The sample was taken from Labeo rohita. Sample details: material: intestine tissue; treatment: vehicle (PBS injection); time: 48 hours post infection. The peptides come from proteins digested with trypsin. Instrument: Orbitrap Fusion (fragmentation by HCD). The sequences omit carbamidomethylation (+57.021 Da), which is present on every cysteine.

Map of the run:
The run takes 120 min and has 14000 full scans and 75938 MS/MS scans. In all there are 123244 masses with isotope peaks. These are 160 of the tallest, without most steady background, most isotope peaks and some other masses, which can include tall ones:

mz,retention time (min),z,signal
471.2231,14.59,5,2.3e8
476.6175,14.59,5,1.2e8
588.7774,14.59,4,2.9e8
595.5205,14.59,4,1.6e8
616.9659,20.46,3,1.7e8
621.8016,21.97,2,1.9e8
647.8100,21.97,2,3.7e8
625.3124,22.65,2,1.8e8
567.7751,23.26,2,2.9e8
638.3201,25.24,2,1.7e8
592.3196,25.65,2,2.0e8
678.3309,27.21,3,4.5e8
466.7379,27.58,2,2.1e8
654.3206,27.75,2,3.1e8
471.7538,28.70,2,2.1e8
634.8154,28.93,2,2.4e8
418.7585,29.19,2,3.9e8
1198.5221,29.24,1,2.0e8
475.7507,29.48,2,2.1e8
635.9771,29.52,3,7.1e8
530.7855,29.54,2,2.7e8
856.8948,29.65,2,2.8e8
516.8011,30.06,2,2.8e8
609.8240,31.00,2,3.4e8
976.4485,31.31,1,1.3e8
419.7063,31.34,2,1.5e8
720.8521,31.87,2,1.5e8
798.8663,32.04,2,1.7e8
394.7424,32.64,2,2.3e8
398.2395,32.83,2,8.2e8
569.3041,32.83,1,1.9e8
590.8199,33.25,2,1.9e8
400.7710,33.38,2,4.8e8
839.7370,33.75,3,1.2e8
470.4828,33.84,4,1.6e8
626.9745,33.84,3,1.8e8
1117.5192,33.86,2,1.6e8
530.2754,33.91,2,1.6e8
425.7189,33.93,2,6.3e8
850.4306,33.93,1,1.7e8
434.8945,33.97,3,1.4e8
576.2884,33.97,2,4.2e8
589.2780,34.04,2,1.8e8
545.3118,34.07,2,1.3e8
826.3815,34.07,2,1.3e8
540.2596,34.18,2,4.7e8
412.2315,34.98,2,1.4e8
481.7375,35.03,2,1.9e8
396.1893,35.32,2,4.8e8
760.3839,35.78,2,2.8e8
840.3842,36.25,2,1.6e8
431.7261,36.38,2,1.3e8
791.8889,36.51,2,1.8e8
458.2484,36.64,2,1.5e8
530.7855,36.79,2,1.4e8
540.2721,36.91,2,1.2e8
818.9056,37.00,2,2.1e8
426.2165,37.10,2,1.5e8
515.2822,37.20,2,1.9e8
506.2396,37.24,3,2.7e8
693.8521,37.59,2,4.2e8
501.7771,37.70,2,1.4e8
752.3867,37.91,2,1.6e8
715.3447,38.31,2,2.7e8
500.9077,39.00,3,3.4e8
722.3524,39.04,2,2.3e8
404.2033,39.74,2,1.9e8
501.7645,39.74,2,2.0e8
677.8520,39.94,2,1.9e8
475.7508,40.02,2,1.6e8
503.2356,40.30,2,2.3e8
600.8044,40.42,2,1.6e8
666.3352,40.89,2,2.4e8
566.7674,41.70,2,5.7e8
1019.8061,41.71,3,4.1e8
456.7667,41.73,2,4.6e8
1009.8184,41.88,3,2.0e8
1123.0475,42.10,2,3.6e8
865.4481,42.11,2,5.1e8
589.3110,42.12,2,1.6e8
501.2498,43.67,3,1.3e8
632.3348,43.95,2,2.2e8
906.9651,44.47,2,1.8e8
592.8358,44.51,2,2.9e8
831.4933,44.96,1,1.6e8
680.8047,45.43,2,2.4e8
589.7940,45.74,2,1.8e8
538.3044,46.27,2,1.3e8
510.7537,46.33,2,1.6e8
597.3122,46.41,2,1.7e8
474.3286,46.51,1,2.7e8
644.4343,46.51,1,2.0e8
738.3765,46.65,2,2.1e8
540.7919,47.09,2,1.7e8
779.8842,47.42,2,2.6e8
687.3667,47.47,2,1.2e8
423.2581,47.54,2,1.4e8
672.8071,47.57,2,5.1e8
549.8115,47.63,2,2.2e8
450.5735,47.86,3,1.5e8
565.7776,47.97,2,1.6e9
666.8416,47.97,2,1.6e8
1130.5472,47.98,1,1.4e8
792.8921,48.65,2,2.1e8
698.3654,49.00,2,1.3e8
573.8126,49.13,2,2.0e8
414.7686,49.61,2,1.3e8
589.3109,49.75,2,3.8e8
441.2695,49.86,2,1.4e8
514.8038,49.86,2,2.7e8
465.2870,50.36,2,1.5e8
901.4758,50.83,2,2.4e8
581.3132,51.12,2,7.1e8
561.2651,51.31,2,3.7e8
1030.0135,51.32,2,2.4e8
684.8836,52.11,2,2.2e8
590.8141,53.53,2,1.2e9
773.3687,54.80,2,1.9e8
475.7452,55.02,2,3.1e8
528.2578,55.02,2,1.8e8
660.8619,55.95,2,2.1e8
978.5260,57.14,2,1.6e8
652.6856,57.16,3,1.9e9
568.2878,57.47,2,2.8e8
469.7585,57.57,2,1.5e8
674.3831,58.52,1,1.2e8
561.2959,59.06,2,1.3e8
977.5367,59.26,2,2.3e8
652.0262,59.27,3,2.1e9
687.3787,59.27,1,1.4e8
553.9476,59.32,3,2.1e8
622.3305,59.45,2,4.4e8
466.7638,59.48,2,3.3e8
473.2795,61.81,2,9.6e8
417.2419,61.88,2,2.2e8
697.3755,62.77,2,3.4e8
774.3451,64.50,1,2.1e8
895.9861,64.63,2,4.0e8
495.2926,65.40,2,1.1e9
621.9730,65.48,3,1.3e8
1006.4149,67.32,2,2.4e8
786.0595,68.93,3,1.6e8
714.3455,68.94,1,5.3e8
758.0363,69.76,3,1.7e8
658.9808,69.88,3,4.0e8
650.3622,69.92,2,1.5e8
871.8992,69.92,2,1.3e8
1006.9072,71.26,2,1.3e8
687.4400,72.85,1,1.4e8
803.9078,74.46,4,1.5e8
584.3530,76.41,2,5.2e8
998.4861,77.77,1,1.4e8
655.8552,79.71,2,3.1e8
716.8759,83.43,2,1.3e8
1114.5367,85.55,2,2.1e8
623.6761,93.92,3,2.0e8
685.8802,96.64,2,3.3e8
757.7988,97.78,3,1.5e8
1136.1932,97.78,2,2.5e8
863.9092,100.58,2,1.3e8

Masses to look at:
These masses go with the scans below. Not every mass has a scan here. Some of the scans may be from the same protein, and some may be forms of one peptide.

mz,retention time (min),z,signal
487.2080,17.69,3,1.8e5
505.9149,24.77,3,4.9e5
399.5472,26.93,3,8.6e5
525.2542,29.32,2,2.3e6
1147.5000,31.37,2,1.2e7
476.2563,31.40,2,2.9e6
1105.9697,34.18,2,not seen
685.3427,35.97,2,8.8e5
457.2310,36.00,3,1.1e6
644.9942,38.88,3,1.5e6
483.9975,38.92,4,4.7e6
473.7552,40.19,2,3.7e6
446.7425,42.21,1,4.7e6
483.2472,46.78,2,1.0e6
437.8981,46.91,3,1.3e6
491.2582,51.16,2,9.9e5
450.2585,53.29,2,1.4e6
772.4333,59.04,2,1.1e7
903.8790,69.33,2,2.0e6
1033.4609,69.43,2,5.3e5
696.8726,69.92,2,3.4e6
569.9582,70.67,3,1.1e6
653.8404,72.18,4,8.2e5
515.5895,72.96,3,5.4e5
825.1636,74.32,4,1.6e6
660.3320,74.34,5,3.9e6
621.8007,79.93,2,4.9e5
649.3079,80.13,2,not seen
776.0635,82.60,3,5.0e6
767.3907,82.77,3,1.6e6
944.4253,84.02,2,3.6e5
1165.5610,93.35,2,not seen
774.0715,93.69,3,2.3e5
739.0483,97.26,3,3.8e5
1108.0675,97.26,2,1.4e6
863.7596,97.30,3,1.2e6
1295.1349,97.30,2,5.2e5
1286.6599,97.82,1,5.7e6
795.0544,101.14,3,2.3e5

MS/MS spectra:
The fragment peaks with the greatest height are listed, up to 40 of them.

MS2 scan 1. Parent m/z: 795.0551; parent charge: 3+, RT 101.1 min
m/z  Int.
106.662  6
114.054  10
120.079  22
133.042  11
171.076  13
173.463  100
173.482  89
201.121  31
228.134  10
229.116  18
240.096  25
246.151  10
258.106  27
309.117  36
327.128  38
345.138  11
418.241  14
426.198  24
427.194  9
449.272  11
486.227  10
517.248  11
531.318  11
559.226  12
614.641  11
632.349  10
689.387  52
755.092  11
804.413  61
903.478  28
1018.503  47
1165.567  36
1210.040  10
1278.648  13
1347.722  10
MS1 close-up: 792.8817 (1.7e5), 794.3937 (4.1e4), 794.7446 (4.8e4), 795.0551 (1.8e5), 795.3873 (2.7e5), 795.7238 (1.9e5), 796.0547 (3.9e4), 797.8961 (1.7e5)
Best hit: [Acetyl]-AGSSVDATTLCLFDVDGTLTAAR
How sure: confident, 99%
Protein: Phosphomannomutase (ROHU_012378, A0A498LLC9)
Peaks accounted for: 246.151 -> y2+ | 418.241 -> y4+ | 531.318 -> y5+ | 689.387 -> y7+ | 804.413 -> y8+ | 903.478 -> y9+ | 1018.503 -> y10+ | 1165.567 -> y11+ | 1278.648 -> y12+ | 114.054 -> b1+ | 171.076 -> b2+ | 258.106 -> b3+ | 345.138 -> b4+ | 559.226 -> b6+ | 240.096 -> b3-H2O+ | 327.128 -> b4-H2O+ | 426.198 -> b5-H2O+ | 120.079 -> immonium F | 133.042 -> immonium C(cam)

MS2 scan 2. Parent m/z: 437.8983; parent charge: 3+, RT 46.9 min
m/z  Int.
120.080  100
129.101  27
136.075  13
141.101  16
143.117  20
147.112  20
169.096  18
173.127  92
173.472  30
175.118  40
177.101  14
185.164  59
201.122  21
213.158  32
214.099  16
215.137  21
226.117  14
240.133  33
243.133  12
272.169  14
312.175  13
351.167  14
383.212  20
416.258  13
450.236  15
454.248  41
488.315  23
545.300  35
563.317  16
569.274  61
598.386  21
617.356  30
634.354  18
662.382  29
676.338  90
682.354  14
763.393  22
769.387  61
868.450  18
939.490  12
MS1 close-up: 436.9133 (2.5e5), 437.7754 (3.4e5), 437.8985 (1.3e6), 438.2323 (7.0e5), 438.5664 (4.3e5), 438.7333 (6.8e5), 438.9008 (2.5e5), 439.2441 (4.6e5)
Best hit: FGPAAVSIDAAHR
How sure: confident, 99%
Protein: Digestive cysteine ase 2-like protein (ROHU_020728, A0A498MW15)
Peaks accounted for: 175.118 -> y1+ | 312.175 -> y2+ | 383.212 -> y3+ | 454.248 -> y4+ | 569.274 -> y5+ | 682.354 -> y6+ | 769.387 -> y7+ | 868.450 -> y8+ | 939.490 -> y9+ | 177.101 -> a2+ | 226.117 -> internal-GPA | 240.133 -> internal-PAA | 120.080 -> immonium F

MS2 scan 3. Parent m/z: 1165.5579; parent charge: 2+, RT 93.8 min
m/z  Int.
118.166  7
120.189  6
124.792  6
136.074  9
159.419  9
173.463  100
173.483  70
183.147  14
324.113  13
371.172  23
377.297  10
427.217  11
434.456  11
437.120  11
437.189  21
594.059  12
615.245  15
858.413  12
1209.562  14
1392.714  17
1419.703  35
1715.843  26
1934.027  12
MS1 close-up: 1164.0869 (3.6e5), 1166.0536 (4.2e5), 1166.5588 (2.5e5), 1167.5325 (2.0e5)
Best hit: EDPICPQAPLPDLQGFEFEK
How sure: possible, 60%
Protein: Digestive cysteine ase 2-like protein (ROHU_020728, A0A498MW15), if the peptide is right
Peaks accounted for: 1209.562 -> y10+ | 1419.703 -> y12+ | 1715.843 -> y15+ | 615.245 -> b5+ | 324.113 -> b3-H2O+ | 371.172 -> internal-PIC

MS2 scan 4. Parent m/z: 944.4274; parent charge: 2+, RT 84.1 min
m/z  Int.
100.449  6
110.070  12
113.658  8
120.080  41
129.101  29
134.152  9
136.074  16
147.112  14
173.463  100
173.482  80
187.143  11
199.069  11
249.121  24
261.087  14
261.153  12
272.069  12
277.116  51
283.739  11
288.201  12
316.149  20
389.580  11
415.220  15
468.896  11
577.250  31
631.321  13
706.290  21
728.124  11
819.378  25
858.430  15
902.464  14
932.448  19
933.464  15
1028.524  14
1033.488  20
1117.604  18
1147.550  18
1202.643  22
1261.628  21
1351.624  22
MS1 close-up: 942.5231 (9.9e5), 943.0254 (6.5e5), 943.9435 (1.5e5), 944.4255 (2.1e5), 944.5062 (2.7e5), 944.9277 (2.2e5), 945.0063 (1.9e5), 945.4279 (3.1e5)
Best hit: FEMEGFNTLLESNNDK
How sure: probable, 90%
Protein: Digestive cysteine ase 2-like protein (ROHU_020728, A0A498MW15)
Peaks accounted for: 147.112 -> y1+ | 577.250 -> y5+ | 706.290 -> y6+ | 819.378 -> y7+ | 1147.550 -> y10+ | 277.116 -> b2+ | 129.101 -> y1-H2O+ | 249.121 -> a2+ | 120.080 -> immonium F

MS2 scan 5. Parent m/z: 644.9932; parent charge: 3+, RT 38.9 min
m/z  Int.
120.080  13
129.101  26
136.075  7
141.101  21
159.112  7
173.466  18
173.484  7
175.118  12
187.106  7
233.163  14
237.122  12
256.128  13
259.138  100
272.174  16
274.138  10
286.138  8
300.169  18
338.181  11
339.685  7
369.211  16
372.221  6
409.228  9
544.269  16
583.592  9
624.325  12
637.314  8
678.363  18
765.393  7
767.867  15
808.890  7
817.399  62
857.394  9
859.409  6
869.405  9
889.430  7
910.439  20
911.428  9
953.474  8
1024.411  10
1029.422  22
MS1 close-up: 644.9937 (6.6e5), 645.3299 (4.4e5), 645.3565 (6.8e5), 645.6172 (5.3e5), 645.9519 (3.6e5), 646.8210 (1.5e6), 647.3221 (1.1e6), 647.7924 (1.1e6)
Best hit: LWVTRPEGNDSPATPHR
How sure: probable, 90%
Protein: Digestive cysteine ase 2-like protein (ROHU_020728, A0A498MW15)
Peaks accounted for: 175.118 -> y1+ | 409.228 -> y3+ | 678.363 -> y6+ | 339.685 -> y6++ | 765.393 -> y7+ | 767.867 -> y14++ | 817.399 -> y15++ | 910.439 -> y16++ | 300.169 -> b2+ | 808.890 -> y15-NH3++ | 272.174 -> a2+ | 256.128 -> internal-SPA

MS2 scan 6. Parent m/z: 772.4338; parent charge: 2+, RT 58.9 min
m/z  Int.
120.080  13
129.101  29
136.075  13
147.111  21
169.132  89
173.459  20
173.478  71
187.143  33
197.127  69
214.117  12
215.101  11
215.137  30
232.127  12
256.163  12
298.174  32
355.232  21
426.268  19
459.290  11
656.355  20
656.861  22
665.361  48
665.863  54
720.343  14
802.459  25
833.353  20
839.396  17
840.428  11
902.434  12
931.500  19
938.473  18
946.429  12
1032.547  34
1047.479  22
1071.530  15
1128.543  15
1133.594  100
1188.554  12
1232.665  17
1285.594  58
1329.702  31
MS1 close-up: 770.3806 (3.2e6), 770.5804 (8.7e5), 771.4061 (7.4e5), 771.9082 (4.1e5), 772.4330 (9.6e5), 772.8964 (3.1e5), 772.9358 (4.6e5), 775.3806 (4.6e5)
Best hit: ITPVTTETEIQAIK
How sure: confident, 99%
Protein: Digestive cysteine ase 2-like protein (ROHU_020728, A0A498MW15)
Peaks accounted for: 147.111 -> y1+ | 459.290 -> y4+ | 802.459 -> y7+ | 931.500 -> y8+ | 1032.547 -> y9+ | 1133.594 -> y10+ | 1232.665 -> y11+ | 1329.702 -> y12+ | 665.361 -> y12++ | 215.137 -> b2+ | 129.101 -> y1-H2O+ | 656.355 -> y12-H2O++ | 197.127 -> b2-H2O+ | 187.143 -> a2+ | 298.174 -> internal-TPV | 426.268 -> internal-IQAI | 656.861 -> y12-H2O++ isotope | 665.863 -> y12++ isotope

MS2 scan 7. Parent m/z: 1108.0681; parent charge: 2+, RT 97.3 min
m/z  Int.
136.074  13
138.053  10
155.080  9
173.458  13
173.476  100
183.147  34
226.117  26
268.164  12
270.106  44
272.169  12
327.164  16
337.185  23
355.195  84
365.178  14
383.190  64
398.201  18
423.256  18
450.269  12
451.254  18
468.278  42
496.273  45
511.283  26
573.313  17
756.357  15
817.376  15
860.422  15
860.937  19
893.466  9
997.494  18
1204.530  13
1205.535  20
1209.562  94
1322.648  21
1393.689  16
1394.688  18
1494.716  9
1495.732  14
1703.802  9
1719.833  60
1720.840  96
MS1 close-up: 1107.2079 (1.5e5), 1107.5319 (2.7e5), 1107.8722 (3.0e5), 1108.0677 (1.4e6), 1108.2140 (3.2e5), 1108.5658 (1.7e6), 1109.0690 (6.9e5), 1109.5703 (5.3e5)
Best hit: DGPILPQTALPDLQGFEFEK
How sure: probable, 90%
Protein: Digestive cysteine ase 2-like protein (ROHU_020728, A0A498MW15)
Peaks accounted for: 756.357 -> y6+ | 997.494 -> y8+ | 1209.562 -> y10+ | 1322.648 -> y11+ | 1393.689 -> y12+ | 1494.716 -> y13+ | 1719.833 -> y15+ | 860.422 -> y15++ | 270.106 -> b3+ | 383.190 -> b4+ | 496.273 -> b5+ | 893.466 -> b9+ | 365.178 -> b4-H2O+ | 355.195 -> a4+ | 468.278 -> a5+ | 268.164 -> internal-GPI | 327.164 -> internal-PQT | 398.201 -> internal-PQTA | 511.283 -> internal-PQTAL | 1394.688 -> y12+ isotope | 1495.732 -> y13+ isotope | 1720.840 -> y15+ isotope

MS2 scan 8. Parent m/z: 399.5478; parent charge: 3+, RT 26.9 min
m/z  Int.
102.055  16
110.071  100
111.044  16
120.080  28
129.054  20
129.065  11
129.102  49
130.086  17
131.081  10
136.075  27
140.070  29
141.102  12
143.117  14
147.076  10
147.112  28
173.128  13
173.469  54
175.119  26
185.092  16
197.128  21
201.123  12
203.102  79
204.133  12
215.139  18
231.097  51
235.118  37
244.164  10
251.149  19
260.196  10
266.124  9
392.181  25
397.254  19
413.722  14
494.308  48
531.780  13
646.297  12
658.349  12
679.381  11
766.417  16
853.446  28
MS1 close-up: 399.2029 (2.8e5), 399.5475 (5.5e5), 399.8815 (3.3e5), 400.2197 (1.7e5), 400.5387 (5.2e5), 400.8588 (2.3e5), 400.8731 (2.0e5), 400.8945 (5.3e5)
Best hit: TEISSANPHLK
How sure: confident, 99%
Protein: Uncharacterized protein (H4Q32_001405, A0ABQ8MI21)
Peaks accounted for: 147.112 -> y1+ | 260.196 -> y2+ | 397.254 -> y3+ | 494.308 -> y4+ | 679.381 -> y6+ | 766.417 -> y7+ | 853.446 -> y8+ | 231.097 -> b2+ | 129.102 -> y1-H2O+ | 130.086 -> y1-NH3+ | 203.102 -> a2+ | 173.128 -> internal-IS-CO | 201.123 -> internal-IS | 235.118 -> internal-PH | 251.149 -> internal-HL | 102.055 -> immonium E | 110.071 -> immonium H

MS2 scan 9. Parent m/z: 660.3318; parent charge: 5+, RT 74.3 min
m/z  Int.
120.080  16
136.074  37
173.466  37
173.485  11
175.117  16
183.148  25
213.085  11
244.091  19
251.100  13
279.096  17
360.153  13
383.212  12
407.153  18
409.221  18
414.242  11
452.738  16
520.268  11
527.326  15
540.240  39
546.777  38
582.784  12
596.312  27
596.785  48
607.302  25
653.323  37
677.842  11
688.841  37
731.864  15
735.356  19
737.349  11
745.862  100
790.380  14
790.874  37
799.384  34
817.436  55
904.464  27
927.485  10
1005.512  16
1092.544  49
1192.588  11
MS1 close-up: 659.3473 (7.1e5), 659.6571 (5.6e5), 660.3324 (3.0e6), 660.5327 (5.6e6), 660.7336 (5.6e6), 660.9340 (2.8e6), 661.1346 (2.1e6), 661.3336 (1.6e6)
Best hit: FPDPVEEHQILANPIQDYVSTSPISHAHR
How sure: confident, 99%
Protein: Digestive cysteine ase 2-like protein (ROHU_020728, A0A498MW15)
Peaks accounted for: 175.117 -> y1+ | 383.212 -> y3+ | 520.268 -> y4+ | 607.302 -> y5+ | 817.436 -> y7+ | 409.221 -> y7++ | 904.464 -> y8+ | 452.738 -> y8++ | 1005.512 -> y9+ | 1092.544 -> y10+ | 546.777 -> y10++ | 596.312 -> y11++ | 677.842 -> y12++ | 735.356 -> y13++ | 799.384 -> y14++ | 360.153 -> b3+ | 540.240 -> b9++ | 596.785 -> b10++ | 653.323 -> b11++ | 688.841 -> b12++ | 745.862 -> b13++ | 790.380 -> y14-H2O++ | 790.874 -> y14-NH3++ | 737.349 -> b13-NH3++ | 213.085 -> internal-PD | 244.091 -> internal-QD | 251.100 -> internal-DY-CO | 279.096 -> internal-DY | 407.153 -> internal-QDY | 120.080 -> immonium F | 136.074 -> immonium Y

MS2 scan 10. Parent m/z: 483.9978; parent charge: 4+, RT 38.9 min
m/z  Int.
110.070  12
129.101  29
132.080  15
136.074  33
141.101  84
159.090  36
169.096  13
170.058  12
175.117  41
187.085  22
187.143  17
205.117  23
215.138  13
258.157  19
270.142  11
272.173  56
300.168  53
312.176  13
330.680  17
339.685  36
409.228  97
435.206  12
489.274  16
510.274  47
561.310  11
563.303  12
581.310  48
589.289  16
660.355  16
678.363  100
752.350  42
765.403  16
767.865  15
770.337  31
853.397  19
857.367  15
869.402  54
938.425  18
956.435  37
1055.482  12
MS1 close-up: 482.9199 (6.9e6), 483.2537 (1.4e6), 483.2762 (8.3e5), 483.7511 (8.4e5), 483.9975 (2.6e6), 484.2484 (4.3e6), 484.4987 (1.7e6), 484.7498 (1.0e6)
Same neutral mass as scan 5, at another charge and at about the same time. Shared peaks include scan 5's b2+, y1+, y3+, y6+, y6++ and y14++.
Best hit: LWVTRPEGNDSPATPHR
How sure: confident, 99%
Protein: Digestive cysteine ase 2-like protein (ROHU_020728, A0A498MW15)
Peaks accounted for: 175.117 -> y1+ | 312.176 -> y2+ | 409.228 -> y3+ | 205.117 -> y3++ | 510.274 -> y4+ | 581.310 -> y5+ | 678.363 -> y6+ | 339.685 -> y6++ | 767.865 -> y14++ | 300.168 -> b2+ | 563.303 -> y5-H2O+ | 660.355 -> y6-H2O+ | 330.680 -> y6-H2O++ | 272.173 -> a2+ | 141.101 -> internal-PA-CO | 169.096 -> internal-PA | 270.142 -> internal-PAT | 110.070 -> immonium H | 159.090 -> immonium W

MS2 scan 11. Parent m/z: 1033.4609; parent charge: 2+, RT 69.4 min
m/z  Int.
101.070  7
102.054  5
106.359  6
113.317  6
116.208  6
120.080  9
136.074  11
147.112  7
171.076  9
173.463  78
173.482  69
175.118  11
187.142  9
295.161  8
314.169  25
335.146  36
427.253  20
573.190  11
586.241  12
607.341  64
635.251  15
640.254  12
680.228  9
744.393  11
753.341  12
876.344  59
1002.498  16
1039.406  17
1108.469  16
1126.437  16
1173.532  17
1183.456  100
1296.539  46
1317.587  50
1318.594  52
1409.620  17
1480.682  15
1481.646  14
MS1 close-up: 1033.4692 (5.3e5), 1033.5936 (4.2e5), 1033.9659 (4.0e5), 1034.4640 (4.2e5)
Best hit: LDNNEALLGSYPVDDDCR
How sure: confident, 99%
Protein: Tubulin-folding cofactor B (H4Q32_013949, A0ABQ8LUJ4)
Peaks accounted for: 175.118 -> y1+ | 335.146 -> y2+ | 680.228 -> y5+ | 876.344 -> y7+ | 1039.406 -> y8+ | 1126.437 -> y9+ | 1183.456 -> y10+ | 1296.539 -> y11+ | 1409.620 -> y12+ | 586.241 -> b5+ | 640.254 -> b6-NH3+ | 753.341 -> b7-NH3+ | 1173.532 -> b11-NH3+ | 314.169 -> internal-EAL | 427.253 -> internal-EALL | 102.054 -> immonium E | 136.074 -> immonium Y

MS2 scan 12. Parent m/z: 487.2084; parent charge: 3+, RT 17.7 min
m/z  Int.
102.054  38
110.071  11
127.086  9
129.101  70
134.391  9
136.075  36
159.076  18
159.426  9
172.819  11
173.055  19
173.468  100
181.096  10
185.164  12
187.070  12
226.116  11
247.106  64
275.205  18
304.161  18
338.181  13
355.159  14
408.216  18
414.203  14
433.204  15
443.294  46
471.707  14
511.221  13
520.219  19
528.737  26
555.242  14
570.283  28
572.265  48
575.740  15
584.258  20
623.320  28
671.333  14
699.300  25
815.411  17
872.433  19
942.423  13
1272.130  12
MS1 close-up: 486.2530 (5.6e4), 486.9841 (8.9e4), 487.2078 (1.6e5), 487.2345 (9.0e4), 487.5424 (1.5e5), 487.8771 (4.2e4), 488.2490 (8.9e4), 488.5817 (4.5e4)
Best hit: [Gln->pyro-Glu]-QYENDKEHEER
How sure: probable, 90%
Protein: Digestive cysteine ase 2-like protein (ROHU_020728, A0A498MW15)
Peaks accounted for: 304.161 -> y2+ | 433.204 -> y3+ | 699.300 -> y5+ | 414.203 -> y6++ | 942.423 -> y7+ | 528.737 -> y8++ | 584.258 -> y9-H2O++ | 247.106 -> a2+ | 102.054 -> immonium E | 110.071 -> immonium H | 136.075 -> immonium Y

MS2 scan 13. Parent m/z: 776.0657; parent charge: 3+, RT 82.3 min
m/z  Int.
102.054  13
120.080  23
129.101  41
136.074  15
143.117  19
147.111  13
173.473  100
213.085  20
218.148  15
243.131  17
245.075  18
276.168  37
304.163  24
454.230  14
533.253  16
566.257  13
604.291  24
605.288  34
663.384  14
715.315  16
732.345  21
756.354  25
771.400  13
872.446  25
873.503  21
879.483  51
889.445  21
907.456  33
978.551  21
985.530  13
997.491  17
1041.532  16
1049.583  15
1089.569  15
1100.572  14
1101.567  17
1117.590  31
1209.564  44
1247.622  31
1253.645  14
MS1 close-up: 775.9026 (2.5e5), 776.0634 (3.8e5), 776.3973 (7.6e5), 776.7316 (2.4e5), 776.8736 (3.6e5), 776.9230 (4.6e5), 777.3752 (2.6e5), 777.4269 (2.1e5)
Best hit: EDPIRPQAPLPDLQGFEFEK
How sure: probable, 90%
Protein: Digestive cysteine ase 2-like protein (ROHU_020728, A0A498MW15)
Peaks accounted for: 147.111 -> y1+ | 756.354 -> y6+ | 997.491 -> y8+ | 1209.564 -> y10+ | 605.288 -> y10++ | 245.075 -> b2+ | 907.456 -> b8+ | 454.230 -> b8++ | 1117.590 -> b10+ | 129.101 -> y1-H2O+ | 889.445 -> b8-H2O+ | 1100.572 -> b10-NH3+ | 102.054 -> a1+ | 663.384 -> internal-PIRPQA | 120.080 -> immonium F | 1101.567 -> b10-NH3+ isotope

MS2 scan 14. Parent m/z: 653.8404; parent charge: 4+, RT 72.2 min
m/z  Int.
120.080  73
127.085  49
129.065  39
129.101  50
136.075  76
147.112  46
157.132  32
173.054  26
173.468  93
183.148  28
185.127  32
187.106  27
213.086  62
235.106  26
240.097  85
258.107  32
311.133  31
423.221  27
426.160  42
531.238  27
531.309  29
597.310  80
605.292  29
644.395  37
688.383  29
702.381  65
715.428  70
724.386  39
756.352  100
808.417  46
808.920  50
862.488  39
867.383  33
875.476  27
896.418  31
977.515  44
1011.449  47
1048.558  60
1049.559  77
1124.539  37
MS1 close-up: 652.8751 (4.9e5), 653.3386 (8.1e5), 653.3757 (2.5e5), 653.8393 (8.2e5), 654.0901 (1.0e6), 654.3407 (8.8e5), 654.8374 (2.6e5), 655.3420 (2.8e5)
Compared with scan 13, this peptide measures about 286.16 Da heavier. Recurring here: scan 13's y1+, y6+ and y10++. Moved by the same mass, divided by the ion's charge: that scan's b2+ to 531.238 (b5+ here), b8++ to 597.310 (b11++ here).
Best hit: GTKEDPIRPQAPLPDLQGFEFEK
How sure: probable, 90%
Protein: Digestive cysteine ase 2-like protein (ROHU_020728, A0A498MW15)
Peaks accounted for: 147.112 -> y1+ | 423.221 -> y3+ | 756.352 -> y6+ | 605.292 -> y10++ | 531.238 -> b5+ | 597.310 -> b11++ | 702.381 -> b13++ | 808.417 -> b15++ | 129.101 -> y1-H2O+ | 867.383 -> y7-NH3+ | 120.080 -> immonium F | 808.920 -> b15++ isotope
Further peaks fit a co-eluting peptide: EQADFAIEALAK, 2+, precursor 653.34. Ions: 258.107 -> b2+ | 531.309 -> y5+ | 644.395 -> y6+ | 715.428 -> y7+ | 1048.558 -> y10+

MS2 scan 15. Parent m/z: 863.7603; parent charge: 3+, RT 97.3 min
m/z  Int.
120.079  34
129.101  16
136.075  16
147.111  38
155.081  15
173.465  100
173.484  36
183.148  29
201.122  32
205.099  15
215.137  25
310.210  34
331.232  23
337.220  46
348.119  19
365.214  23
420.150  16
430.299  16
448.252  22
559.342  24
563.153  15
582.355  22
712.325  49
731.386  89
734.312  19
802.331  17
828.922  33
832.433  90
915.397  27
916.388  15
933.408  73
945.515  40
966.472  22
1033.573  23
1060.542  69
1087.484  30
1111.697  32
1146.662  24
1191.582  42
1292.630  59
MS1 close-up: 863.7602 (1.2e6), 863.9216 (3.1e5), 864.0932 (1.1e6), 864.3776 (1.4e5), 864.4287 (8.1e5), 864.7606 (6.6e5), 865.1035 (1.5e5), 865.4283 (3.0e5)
Best hit: LTLMCDQAPGPITMDLTGDLDALK
How sure: confident, 99%
Protein: Rho GDP-dissociation inhibitor 2-like isoform X2 (ROHU_005694, A0A498N0Q6)
Peaks accounted for: 147.111 -> y1+ | 331.232 -> y3+ | 559.342 -> y5+ | 731.386 -> y7+ | 832.433 -> y8+ | 945.515 -> y9+ | 1060.542 -> y10+ | 1191.582 -> y11+ | 1292.630 -> y12+ | 828.922 -> y16++ | 215.137 -> b2+ | 734.312 -> b6+ | 933.408 -> b8+ | 1087.484 -> b10+ | 129.101 -> y1-H2O+ | 310.210 -> b3-H2O+ | 915.397 -> b8-H2O+ | 916.388 -> b8-NH3+ | 155.081 -> internal-PG | 348.119 -> internal-TMD | 365.214 -> internal-PGPI

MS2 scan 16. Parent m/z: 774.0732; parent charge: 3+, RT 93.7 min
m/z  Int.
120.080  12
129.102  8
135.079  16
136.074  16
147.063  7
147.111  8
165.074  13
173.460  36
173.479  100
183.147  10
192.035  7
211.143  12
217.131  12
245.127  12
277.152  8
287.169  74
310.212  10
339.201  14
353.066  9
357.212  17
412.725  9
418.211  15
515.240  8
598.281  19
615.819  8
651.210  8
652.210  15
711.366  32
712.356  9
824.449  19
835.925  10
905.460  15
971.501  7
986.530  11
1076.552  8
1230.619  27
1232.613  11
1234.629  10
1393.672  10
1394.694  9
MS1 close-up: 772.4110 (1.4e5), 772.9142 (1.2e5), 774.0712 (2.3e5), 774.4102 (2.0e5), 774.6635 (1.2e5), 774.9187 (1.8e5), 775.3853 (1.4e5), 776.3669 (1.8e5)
Best hit: unidentified

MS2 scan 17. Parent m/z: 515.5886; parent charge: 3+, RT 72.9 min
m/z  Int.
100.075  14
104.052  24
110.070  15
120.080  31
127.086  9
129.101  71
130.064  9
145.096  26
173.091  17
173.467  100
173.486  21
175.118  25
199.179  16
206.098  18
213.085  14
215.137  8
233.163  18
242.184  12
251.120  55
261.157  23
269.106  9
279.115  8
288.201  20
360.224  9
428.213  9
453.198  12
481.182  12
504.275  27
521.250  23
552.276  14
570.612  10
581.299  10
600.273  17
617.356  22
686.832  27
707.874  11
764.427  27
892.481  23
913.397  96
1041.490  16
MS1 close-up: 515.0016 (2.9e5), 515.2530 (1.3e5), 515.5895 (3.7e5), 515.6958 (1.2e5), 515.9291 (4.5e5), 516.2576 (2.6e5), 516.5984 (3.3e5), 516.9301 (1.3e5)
Best hit: ATPDMHQFLSELR
How sure: confident, 99%
Protein: Phosphomannomutase (ROHU_012378, A0A498LLC9)
Peaks accounted for: 175.118 -> y1+ | 288.201 -> y2+ | 504.275 -> y4+ | 617.356 -> y5+ | 764.427 -> y6+ | 892.481 -> y7+ | 686.832 -> y11++ | 173.091 -> b2+ | 145.096 -> a2+ | 481.182 -> internal-PDMH | 104.052 -> immonium M | 110.070 -> immonium H | 120.080 -> immonium F

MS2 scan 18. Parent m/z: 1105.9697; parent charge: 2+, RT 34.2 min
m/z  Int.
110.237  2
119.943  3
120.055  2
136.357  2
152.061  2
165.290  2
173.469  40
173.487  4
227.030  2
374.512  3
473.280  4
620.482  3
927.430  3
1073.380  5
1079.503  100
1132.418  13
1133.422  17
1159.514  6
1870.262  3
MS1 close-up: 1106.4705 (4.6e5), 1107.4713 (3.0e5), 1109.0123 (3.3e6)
Best hit: no reliable match

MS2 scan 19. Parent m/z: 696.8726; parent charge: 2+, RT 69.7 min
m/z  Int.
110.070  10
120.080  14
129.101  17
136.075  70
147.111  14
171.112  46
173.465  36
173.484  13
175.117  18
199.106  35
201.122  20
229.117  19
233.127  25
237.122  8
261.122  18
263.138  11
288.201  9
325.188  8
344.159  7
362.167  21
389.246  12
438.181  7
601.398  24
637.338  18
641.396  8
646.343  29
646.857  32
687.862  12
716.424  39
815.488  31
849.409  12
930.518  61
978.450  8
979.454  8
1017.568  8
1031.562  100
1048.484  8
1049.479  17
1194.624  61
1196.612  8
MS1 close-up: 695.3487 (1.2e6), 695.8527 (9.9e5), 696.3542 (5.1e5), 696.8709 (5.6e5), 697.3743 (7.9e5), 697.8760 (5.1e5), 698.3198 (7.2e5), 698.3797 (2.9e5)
Best hit: TPYTDVDLVTIR
How sure: confident, 99%
Protein: Isocitrate dehydrogenase [NAD] subunit, mitochondrial (ROHU_034320, A0A498L931)
Peaks accounted for: 175.117 -> y1+ | 288.201 -> y2+ | 389.246 -> y3+ | 601.398 -> y5+ | 716.424 -> y6+ | 815.488 -> y7+ | 930.518 -> y8+ | 1031.562 -> y9+ | 1194.624 -> y10+ | 646.343 -> y11++ | 199.106 -> b2+ | 362.167 -> b3+ | 637.338 -> y11-H2O++ | 344.159 -> b3-H2O+ | 171.112 -> a2+ | 687.862 -> parent-H2O++ | 201.122 -> internal-VT | 229.117 -> internal-DL | 233.127 -> internal-PY-CO | 261.122 -> internal-PY | 136.075 -> immonium Y

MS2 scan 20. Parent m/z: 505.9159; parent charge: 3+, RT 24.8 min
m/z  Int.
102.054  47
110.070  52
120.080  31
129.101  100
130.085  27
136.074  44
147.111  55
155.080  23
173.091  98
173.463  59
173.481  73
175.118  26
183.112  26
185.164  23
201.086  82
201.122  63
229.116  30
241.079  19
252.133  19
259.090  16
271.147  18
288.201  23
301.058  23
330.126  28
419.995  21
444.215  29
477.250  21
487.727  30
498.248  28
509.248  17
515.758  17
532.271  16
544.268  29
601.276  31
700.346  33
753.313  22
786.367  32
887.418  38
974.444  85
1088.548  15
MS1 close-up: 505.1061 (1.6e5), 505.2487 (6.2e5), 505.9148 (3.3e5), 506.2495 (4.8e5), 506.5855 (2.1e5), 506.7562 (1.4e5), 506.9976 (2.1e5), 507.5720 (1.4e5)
Best hit: AEEVLSTEQSHASK
How sure: confident, 99%
Protein: Microtubule-associated protein (H4Q32_004054, A0ABQ8MXH5)
Peaks accounted for: 147.111 -> y1+ | 786.367 -> y7+ | 887.418 -> y8+ | 444.215 -> y8++ | 974.444 -> y9+ | 487.727 -> y9++ | 544.268 -> y10++ | 201.086 -> b2+ | 330.126 -> b3+ | 129.101 -> y1-H2O+ | 130.085 -> y1-NH3+ | 173.091 -> a2+ | 102.054 -> immonium E | 110.070 -> immonium H

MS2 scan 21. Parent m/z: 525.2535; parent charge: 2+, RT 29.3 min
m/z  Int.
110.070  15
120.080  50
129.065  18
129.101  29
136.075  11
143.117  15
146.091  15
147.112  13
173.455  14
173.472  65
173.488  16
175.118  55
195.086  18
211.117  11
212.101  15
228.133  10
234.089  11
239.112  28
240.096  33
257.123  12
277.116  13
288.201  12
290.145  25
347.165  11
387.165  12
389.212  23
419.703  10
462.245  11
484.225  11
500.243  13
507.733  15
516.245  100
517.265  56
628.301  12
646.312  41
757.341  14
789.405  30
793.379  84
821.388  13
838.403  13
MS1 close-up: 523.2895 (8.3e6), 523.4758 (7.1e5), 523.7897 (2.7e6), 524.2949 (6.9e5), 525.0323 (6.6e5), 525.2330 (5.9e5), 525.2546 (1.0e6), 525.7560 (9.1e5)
Best hit: QQFEQVDR
How sure: confident, 99%
Protein: Non-POU domain-containing octamer-binding protein (H4Q32_003133, A0ABQ8MSE3)
Peaks accounted for: 175.118 -> y1+ | 290.145 -> y2+ | 389.212 -> y3+ | 517.265 -> y4+ | 646.312 -> y5+ | 793.379 -> y6+ | 257.123 -> b2+ | 500.243 -> y4-NH3+ | 628.301 -> y5-H2O+ | 239.112 -> b2-H2O+ | 240.096 -> b2-NH3+ | 387.165 -> b3-NH3+ | 516.245 -> parent-H2O++ | 228.133 -> internal-QV | 277.116 -> internal-FE | 120.080 -> immonium F

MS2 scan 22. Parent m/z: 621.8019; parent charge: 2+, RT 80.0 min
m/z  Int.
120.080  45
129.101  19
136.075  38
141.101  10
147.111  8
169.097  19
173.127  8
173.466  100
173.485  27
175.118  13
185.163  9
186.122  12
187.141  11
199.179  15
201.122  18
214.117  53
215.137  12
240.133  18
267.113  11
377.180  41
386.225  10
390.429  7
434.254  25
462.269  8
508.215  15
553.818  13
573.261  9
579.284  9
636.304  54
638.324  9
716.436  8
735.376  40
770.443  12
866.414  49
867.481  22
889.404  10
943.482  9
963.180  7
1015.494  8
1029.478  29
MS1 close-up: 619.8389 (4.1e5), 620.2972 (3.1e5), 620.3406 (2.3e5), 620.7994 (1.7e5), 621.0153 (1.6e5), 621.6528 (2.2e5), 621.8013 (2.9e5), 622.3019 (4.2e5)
Best hit: [Carbamyl]-AVYMVGSYGPR
How sure: probable, 85%
Protein: Rho GDP-dissociation inhibitor 2-like isoform X2 (ROHU_005694, A0A498N0Q6)
Peaks accounted for: 175.118 -> y1+ | 579.284 -> y5+ | 636.304 -> y6+ | 735.376 -> y7+ | 866.414 -> y8+ | 1029.478 -> y9+ | 214.117 -> b2+ | 377.180 -> b3+ | 508.215 -> b4+ | 186.122 -> a2+ | 136.075 -> immonium Y

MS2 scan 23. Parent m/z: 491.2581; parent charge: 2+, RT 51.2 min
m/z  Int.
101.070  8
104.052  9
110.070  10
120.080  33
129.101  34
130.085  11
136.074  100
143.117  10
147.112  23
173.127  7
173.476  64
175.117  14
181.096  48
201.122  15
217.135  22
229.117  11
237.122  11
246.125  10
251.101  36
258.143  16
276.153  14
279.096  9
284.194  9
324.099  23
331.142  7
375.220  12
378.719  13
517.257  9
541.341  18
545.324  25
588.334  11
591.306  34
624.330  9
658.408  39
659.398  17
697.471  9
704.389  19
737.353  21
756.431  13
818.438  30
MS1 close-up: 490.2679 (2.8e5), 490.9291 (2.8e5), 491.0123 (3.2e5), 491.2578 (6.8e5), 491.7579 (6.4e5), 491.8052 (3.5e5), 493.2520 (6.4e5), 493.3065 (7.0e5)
Best hit: YCLGIVEK
How sure: confident, 99%
Protein: Phosphomannomutase (ROHU_012378, A0A498LLC9)
Peaks accounted for: 147.112 -> y1+ | 276.153 -> y2+ | 375.220 -> y3+ | 545.324 -> y5+ | 658.408 -> y6+ | 818.438 -> y7+ | 324.099 -> b2+ | 129.101 -> y1-H2O+ | 130.085 -> y1-NH3+ | 258.143 -> y2-H2O+ | 284.194 -> internal-LGI | 331.142 -> internal-CLG | 136.074 -> immonium Y

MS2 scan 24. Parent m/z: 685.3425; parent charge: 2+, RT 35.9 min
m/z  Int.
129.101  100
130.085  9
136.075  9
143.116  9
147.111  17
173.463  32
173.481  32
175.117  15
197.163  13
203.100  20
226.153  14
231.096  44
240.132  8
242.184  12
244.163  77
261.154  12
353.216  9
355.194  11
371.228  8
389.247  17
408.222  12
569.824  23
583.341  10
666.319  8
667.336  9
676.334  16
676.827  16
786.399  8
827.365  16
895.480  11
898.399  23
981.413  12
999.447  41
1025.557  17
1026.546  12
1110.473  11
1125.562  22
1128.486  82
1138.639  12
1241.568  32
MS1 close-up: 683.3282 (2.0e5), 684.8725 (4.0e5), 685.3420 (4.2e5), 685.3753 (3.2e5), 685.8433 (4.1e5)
Best hit: KIETACYDTIR
How sure: confident, 99%
Protein: Isocitrate dehydrogenase [NAD] subunit, mitochondrial (ROHU_034320, A0A498L931)
Peaks accounted for: 175.117 -> y1+ | 389.247 -> y3+ | 667.336 -> y5+ | 827.365 -> y6+ | 898.399 -> y7+ | 999.447 -> y8+ | 1128.486 -> y9+ | 1241.568 -> y10+ | 242.184 -> b2+ | 371.228 -> b3+ | 1110.473 -> y9-H2O+ | 353.216 -> b3-H2O+ | 676.334 -> parent-H2O++ | 676.827 -> parent-NH3++ | 136.075 -> immonium Y

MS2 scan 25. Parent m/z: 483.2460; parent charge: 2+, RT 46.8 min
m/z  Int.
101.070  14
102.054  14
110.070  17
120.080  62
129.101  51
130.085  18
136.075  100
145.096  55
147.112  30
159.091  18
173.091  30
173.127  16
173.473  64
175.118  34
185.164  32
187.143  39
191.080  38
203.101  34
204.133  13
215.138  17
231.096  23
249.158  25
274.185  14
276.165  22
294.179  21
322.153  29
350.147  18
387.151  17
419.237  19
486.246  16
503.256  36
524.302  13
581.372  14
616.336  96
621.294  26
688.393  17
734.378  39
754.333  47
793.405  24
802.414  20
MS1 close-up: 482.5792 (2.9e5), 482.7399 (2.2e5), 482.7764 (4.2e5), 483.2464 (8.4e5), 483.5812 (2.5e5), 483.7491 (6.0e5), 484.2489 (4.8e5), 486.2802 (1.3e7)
Best hit: YWIQAER
How sure: likely, 70%
Protein: Xaa-Pro aminopeptidase 2 (ROHU_032309, A0A498LGG3), if the peptide is right
Peaks accounted for: 175.118 -> y1+ | 503.256 -> y4+ | 616.336 -> y5+ | 802.414 -> y6+ | 350.147 -> b2+ | 322.153 -> a2+ | 101.070 -> immonium Q | 102.054 -> immonium E | 136.075 -> immonium Y | 159.091 -> immonium W

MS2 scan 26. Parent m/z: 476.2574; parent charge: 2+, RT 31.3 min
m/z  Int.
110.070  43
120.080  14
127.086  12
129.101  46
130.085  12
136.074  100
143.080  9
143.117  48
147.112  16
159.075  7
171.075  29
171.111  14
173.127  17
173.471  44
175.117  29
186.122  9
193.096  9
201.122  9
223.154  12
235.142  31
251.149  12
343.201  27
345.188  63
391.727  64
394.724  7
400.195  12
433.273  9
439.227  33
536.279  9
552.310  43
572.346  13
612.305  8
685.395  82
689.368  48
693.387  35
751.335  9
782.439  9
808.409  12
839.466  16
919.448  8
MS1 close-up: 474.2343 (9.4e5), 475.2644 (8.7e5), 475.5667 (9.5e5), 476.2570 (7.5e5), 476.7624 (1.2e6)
Best hit: YVHLTYR
How sure: confident, 99%
Protein: Rho GDP-dissociation inhibitor 2-like isoform X2 (ROHU_005694, A0A498N0Q6)
Peaks accounted for: 175.117 -> y1+ | 439.227 -> y3+ | 552.310 -> y4+ | 689.368 -> y5+ | 345.188 -> y5++ | 394.724 -> y6++ | 400.195 -> b3+ | 235.142 -> a2+ | 110.070 -> immonium H | 136.074 -> immonium Y

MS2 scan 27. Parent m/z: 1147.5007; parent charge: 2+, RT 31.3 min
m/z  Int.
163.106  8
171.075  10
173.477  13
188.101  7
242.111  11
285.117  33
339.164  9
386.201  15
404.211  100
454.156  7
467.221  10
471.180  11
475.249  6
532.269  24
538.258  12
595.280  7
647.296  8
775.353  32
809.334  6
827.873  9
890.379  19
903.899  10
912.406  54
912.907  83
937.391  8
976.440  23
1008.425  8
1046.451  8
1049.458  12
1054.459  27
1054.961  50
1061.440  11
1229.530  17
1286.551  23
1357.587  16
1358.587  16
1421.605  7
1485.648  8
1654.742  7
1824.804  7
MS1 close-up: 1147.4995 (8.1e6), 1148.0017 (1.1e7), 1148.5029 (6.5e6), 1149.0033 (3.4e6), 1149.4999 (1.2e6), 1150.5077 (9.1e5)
Best hit: unassigned

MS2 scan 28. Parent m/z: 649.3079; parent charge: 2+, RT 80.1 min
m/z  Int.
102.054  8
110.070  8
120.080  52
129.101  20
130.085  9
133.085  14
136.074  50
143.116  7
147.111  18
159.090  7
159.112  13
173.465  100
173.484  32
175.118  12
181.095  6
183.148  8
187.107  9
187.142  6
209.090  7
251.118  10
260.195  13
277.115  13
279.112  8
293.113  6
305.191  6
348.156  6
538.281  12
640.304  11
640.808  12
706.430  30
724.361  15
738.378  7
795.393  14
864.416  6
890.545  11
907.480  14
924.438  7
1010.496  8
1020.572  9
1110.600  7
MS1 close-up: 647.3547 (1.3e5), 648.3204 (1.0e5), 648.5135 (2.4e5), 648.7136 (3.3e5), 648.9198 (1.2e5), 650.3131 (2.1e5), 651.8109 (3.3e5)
Best hit: EPFEAWYDLK
How sure: confident, 98%
Protein: Digestive cysteine ase 2-like protein (ROHU_020728, A0A498MW15)
Peaks accounted for: 147.111 -> y1+ | 260.195 -> y2+ | 538.281 -> y4+ | 724.361 -> y5+ | 795.393 -> y6+ | 924.438 -> y7+ | 129.101 -> y1-H2O+ | 130.085 -> y1-NH3+ | 209.090 -> b2-H2O+ | 102.054 -> a1+ | 640.304 -> parent-H2O++ | 120.080 -> immonium F | 136.074 -> immonium Y | 159.090 -> immonium W | 640.808 -> parent-H2O++ isotope

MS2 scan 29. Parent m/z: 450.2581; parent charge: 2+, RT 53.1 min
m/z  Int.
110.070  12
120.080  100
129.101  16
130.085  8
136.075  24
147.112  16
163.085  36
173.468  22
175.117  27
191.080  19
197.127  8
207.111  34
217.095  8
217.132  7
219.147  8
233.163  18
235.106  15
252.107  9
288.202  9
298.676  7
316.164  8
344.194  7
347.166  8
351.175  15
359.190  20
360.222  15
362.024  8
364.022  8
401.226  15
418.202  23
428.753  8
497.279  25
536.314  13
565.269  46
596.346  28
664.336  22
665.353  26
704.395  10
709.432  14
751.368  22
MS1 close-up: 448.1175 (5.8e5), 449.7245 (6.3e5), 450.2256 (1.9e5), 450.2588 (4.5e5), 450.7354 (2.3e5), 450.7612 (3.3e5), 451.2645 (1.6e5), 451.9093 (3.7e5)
Best hit: unknown

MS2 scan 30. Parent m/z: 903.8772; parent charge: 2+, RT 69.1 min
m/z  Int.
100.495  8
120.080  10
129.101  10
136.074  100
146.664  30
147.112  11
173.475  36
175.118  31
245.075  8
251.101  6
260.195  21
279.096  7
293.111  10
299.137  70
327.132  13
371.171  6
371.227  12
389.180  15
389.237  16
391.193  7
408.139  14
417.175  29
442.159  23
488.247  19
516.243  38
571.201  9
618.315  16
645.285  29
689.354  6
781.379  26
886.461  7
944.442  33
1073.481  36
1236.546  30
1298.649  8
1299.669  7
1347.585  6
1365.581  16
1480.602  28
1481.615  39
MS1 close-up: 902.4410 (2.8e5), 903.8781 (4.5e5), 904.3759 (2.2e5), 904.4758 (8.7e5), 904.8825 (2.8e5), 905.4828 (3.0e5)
Best hit: YYDEYEYYNLTDR
How sure: confident, 99%
Protein: Nuclear 1-like protein (ROHU_000954, A0A498P3J8)
Peaks accounted for: 175.118 -> y1+ | 391.193 -> y3+ | 618.315 -> y5+ | 781.379 -> y6+ | 944.442 -> y7+ | 1073.481 -> y8+ | 1236.546 -> y9+ | 1365.581 -> y10+ | 1480.602 -> y11+ | 327.132 -> b2+ | 442.159 -> b3+ | 571.201 -> b4+ | 1347.585 -> y10-H2O+ | 299.137 -> a2+ | 245.075 -> internal-DE | 251.101 -> internal-YD-CO | 279.096 -> internal-YD | 293.111 -> internal-EY | 408.139 -> internal-YDE | 136.074 -> immonium Y | 1481.615 -> y11+ isotope

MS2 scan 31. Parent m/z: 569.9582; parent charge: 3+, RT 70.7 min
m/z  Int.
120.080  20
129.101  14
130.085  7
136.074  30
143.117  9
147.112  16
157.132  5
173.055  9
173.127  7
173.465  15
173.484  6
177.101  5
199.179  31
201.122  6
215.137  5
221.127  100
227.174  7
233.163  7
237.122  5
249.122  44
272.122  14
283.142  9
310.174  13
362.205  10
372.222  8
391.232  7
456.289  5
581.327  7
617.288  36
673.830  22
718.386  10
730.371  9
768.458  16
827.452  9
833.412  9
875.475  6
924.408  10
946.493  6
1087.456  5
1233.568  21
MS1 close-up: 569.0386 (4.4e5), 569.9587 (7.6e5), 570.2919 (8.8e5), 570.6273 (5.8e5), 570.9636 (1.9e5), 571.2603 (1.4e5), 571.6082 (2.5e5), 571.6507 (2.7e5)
Best hit: TFLIGDDLDHGTIYK
How sure: confident, 99%
Protein: Digestive cysteine ase 2-like protein (ROHU_020728, A0A498MW15)
Peaks accounted for: 147.112 -> y1+ | 310.174 -> y2+ | 581.327 -> y5+ | 718.386 -> y6+ | 833.412 -> y7+ | 946.493 -> y8+ | 1233.568 -> y11+ | 617.288 -> y11++ | 673.830 -> y12++ | 730.371 -> y13++ | 249.122 -> b2+ | 362.205 -> b3+ | 129.101 -> y1-H2O+ | 130.085 -> y1-NH3+ | 221.127 -> a2+ | 173.055 -> internal-GD | 199.179 -> internal-LI-CO | 215.137 -> internal-TI | 227.174 -> internal-LI | 120.080 -> immonium F | 136.074 -> immonium Y

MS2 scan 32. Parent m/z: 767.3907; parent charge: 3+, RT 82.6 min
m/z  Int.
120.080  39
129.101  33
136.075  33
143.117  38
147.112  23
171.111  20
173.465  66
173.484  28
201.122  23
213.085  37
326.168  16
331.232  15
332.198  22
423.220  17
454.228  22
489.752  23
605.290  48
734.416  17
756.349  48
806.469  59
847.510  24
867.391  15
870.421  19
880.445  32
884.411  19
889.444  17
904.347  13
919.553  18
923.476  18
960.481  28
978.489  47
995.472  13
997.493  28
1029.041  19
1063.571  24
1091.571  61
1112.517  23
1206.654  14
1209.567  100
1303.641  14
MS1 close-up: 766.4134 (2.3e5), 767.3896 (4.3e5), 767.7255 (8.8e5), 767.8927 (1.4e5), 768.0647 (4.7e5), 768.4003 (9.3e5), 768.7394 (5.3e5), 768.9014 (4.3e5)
Best hit: EDPIRPQAALPDLQGFEFEK
How sure: confident, 99%
Protein: Digestive cysteine ase 2-like protein (ROHU_020728, A0A498MW15)
Peaks accounted for: 147.112 -> y1+ | 423.220 -> y3+ | 756.349 -> y6+ | 884.411 -> y7+ | 997.493 -> y8+ | 1112.517 -> y9+ | 1209.567 -> y10+ | 605.290 -> y10++ | 923.476 -> y16++ | 454.228 -> b8++ | 978.489 -> b9+ | 489.752 -> b9++ | 1091.571 -> b10+ | 1303.641 -> b12+ | 129.101 -> y1-H2O+ | 867.391 -> y7-NH3+ | 889.444 -> b8-H2O+ | 960.481 -> b9-H2O+ | 213.085 -> internal-DP | 326.168 -> internal-DPI | 120.080 -> immonium F

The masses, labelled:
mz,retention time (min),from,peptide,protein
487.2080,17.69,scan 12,[Gln->pyro-Glu]-QYENDKEHEER,Digestive cysteine ase 2-like protein (A0A498MW15)
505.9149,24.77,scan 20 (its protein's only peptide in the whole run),AEEVLSTEQSHASK,Microtubule-associated protein (A0ABQ8MXH5) (rests on one peptide)
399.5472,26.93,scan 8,TEISSANPHLK,Uncharacterized protein (A0ABQ8MI21)
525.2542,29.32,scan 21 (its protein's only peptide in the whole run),QQFEQVDR,Non-POU domain-containing octamer-binding protein (A0ABQ8MSE3) (rests on one peptide)
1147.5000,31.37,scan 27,no label,-
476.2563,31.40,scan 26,YVHLTYR,Rho GDP-dissociation inhibitor 2-like isoform X2 (A0A498N0Q6)
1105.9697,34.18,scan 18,no label,-
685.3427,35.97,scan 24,KIETACYDTIR,"Isocitrate dehydrogenase [NAD] subunit, mitochondrial (A0A498L931)"
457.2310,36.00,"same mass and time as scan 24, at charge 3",KIETACYDTIR,"Isocitrate dehydrogenase [NAD] subunit, mitochondrial (A0A498L931)"
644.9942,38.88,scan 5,LWVTRPEGNDSPATPHR,Digestive cysteine ase 2-like protein (A0A498MW15)
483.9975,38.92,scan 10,LWVTRPEGNDSPATPHR,Digestive cysteine ase 2-like protein (A0A498MW15)
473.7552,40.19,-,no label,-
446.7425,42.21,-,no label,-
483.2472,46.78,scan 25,YWIQAER (uncertain),"Xaa-Pro aminopeptidase 2 (A0A498LGG3), if the peptide is right"
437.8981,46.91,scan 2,FGPAAVSIDAAHR,Digestive cysteine ase 2-like protein (A0A498MW15)
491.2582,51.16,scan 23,YCLGIVEK,Phosphomannomutase (A0A498LLC9)
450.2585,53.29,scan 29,no label,-
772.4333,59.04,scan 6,ITPVTTETEIQAIK,Digestive cysteine ase 2-like protein (A0A498MW15)
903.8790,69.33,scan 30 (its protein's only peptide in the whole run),YYDEYEYYNLTDR,Nuclear 1-like protein (A0A498P3J8) (rests on one peptide)
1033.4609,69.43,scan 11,LDNNEALLGSYPVDDDCR,Tubulin-folding cofactor B (A0ABQ8LUJ4)
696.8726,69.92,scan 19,TPYTDVDLVTIR,"Isocitrate dehydrogenase [NAD] subunit, mitochondrial (A0A498L931)"
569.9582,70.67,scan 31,TFLIGDDLDHGTIYK,Digestive cysteine ase 2-like protein (A0A498MW15)
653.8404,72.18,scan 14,GTKEDPIRPQAPLPDLQGFEFEK,Digestive cysteine ase 2-like protein (A0A498MW15)
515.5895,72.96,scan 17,ATPDMHQFLSELR,Phosphomannomutase (A0A498LLC9)
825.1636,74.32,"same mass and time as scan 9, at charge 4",FPDPVEEHQILANPIQDYVSTSPISHAHR,Digestive cysteine ase 2-like protein (A0A498MW15)
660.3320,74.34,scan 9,FPDPVEEHQILANPIQDYVSTSPISHAHR,Digestive cysteine ase 2-like protein (A0A498MW15)
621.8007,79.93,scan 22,[Carbamyl]-AVYMVGSYGPR,Rho GDP-dissociation inhibitor 2-like isoform X2 (A0A498N0Q6)
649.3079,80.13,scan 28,EPFEAWYDLK,Digestive cysteine ase 2-like protein (A0A498MW15)
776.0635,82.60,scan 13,EDPIRPQAPLPDLQGFEFEK,Digestive cysteine ase 2-like protein (A0A498MW15)
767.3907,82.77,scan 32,EDPIRPQAALPDLQGFEFEK,Digestive cysteine ase 2-like protein (A0A498MW15)
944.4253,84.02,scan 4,FEMEGFNTLLESNNDK,Digestive cysteine ase 2-like protein (A0A498MW15)
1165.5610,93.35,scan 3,EDPICPQAPLPDLQGFEFEK (uncertain),"Digestive cysteine ase 2-like protein (A0A498MW15), if the peptide is right"
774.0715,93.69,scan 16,no label,-
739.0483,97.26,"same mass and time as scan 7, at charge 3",DGPILPQTALPDLQGFEFEK,Digestive cysteine ase 2-like protein (A0A498MW15)
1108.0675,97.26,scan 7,DGPILPQTALPDLQGFEFEK,Digestive cysteine ase 2-like protein (A0A498MW15)
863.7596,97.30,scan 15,LTLMCDQAPGPITMDLTGDLDALK,Rho GDP-dissociation inhibitor 2-like isoform X2 (A0A498N0Q6)
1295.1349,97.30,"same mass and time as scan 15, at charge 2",LTLMCDQAPGPITMDLTGDLDALK,Rho GDP-dissociation inhibitor 2-like isoform X2 (A0A498N0Q6)
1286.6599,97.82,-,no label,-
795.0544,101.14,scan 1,[Acetyl]-AGSSVDATTLCLFDVDGTLTAAR,Phosphomannomutase (A0A498LLC9)

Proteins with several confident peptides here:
- Scans 1, 17 and 23: 3 peptides of Phosphomannomutase (ROHU_012378, A0A498LLC9). These scans cover residues 2-24, 27-39 and 194-201 of its 250 residues.
- Scans 2, 4, 5, 6, 7, 9, 10, 12, 13, 14, 28, 31 and 32: 12 peptides of Digestive cysteine ase 2-like protein (ROHU_020728, A0A498MW15). These scans cover residues 348-361, 367-389, 416-448, 476-504, 516-526, 769-783, 1216-1235, 1347-1356, 1408-1427 and 1757-1769 of its 1846 residues. Scan 3 may belong here too.
- Scans 15, 22 and 26: 3 peptides of Rho GDP-dissociation inhibitor 2-like isoform X2 (ROHU_005694, A0A498N0Q6). These scans cover residues 86-109, 139-145 and 153-163 of its 217 residues.
- Scans 19 and 24: 2 peptides of Isocitrate dehydrogenase [NAD] subunit, mitochondrial (ROHU_034320, A0A498L931). These scans cover residues 321-332 and 512-522 of its 552 residues.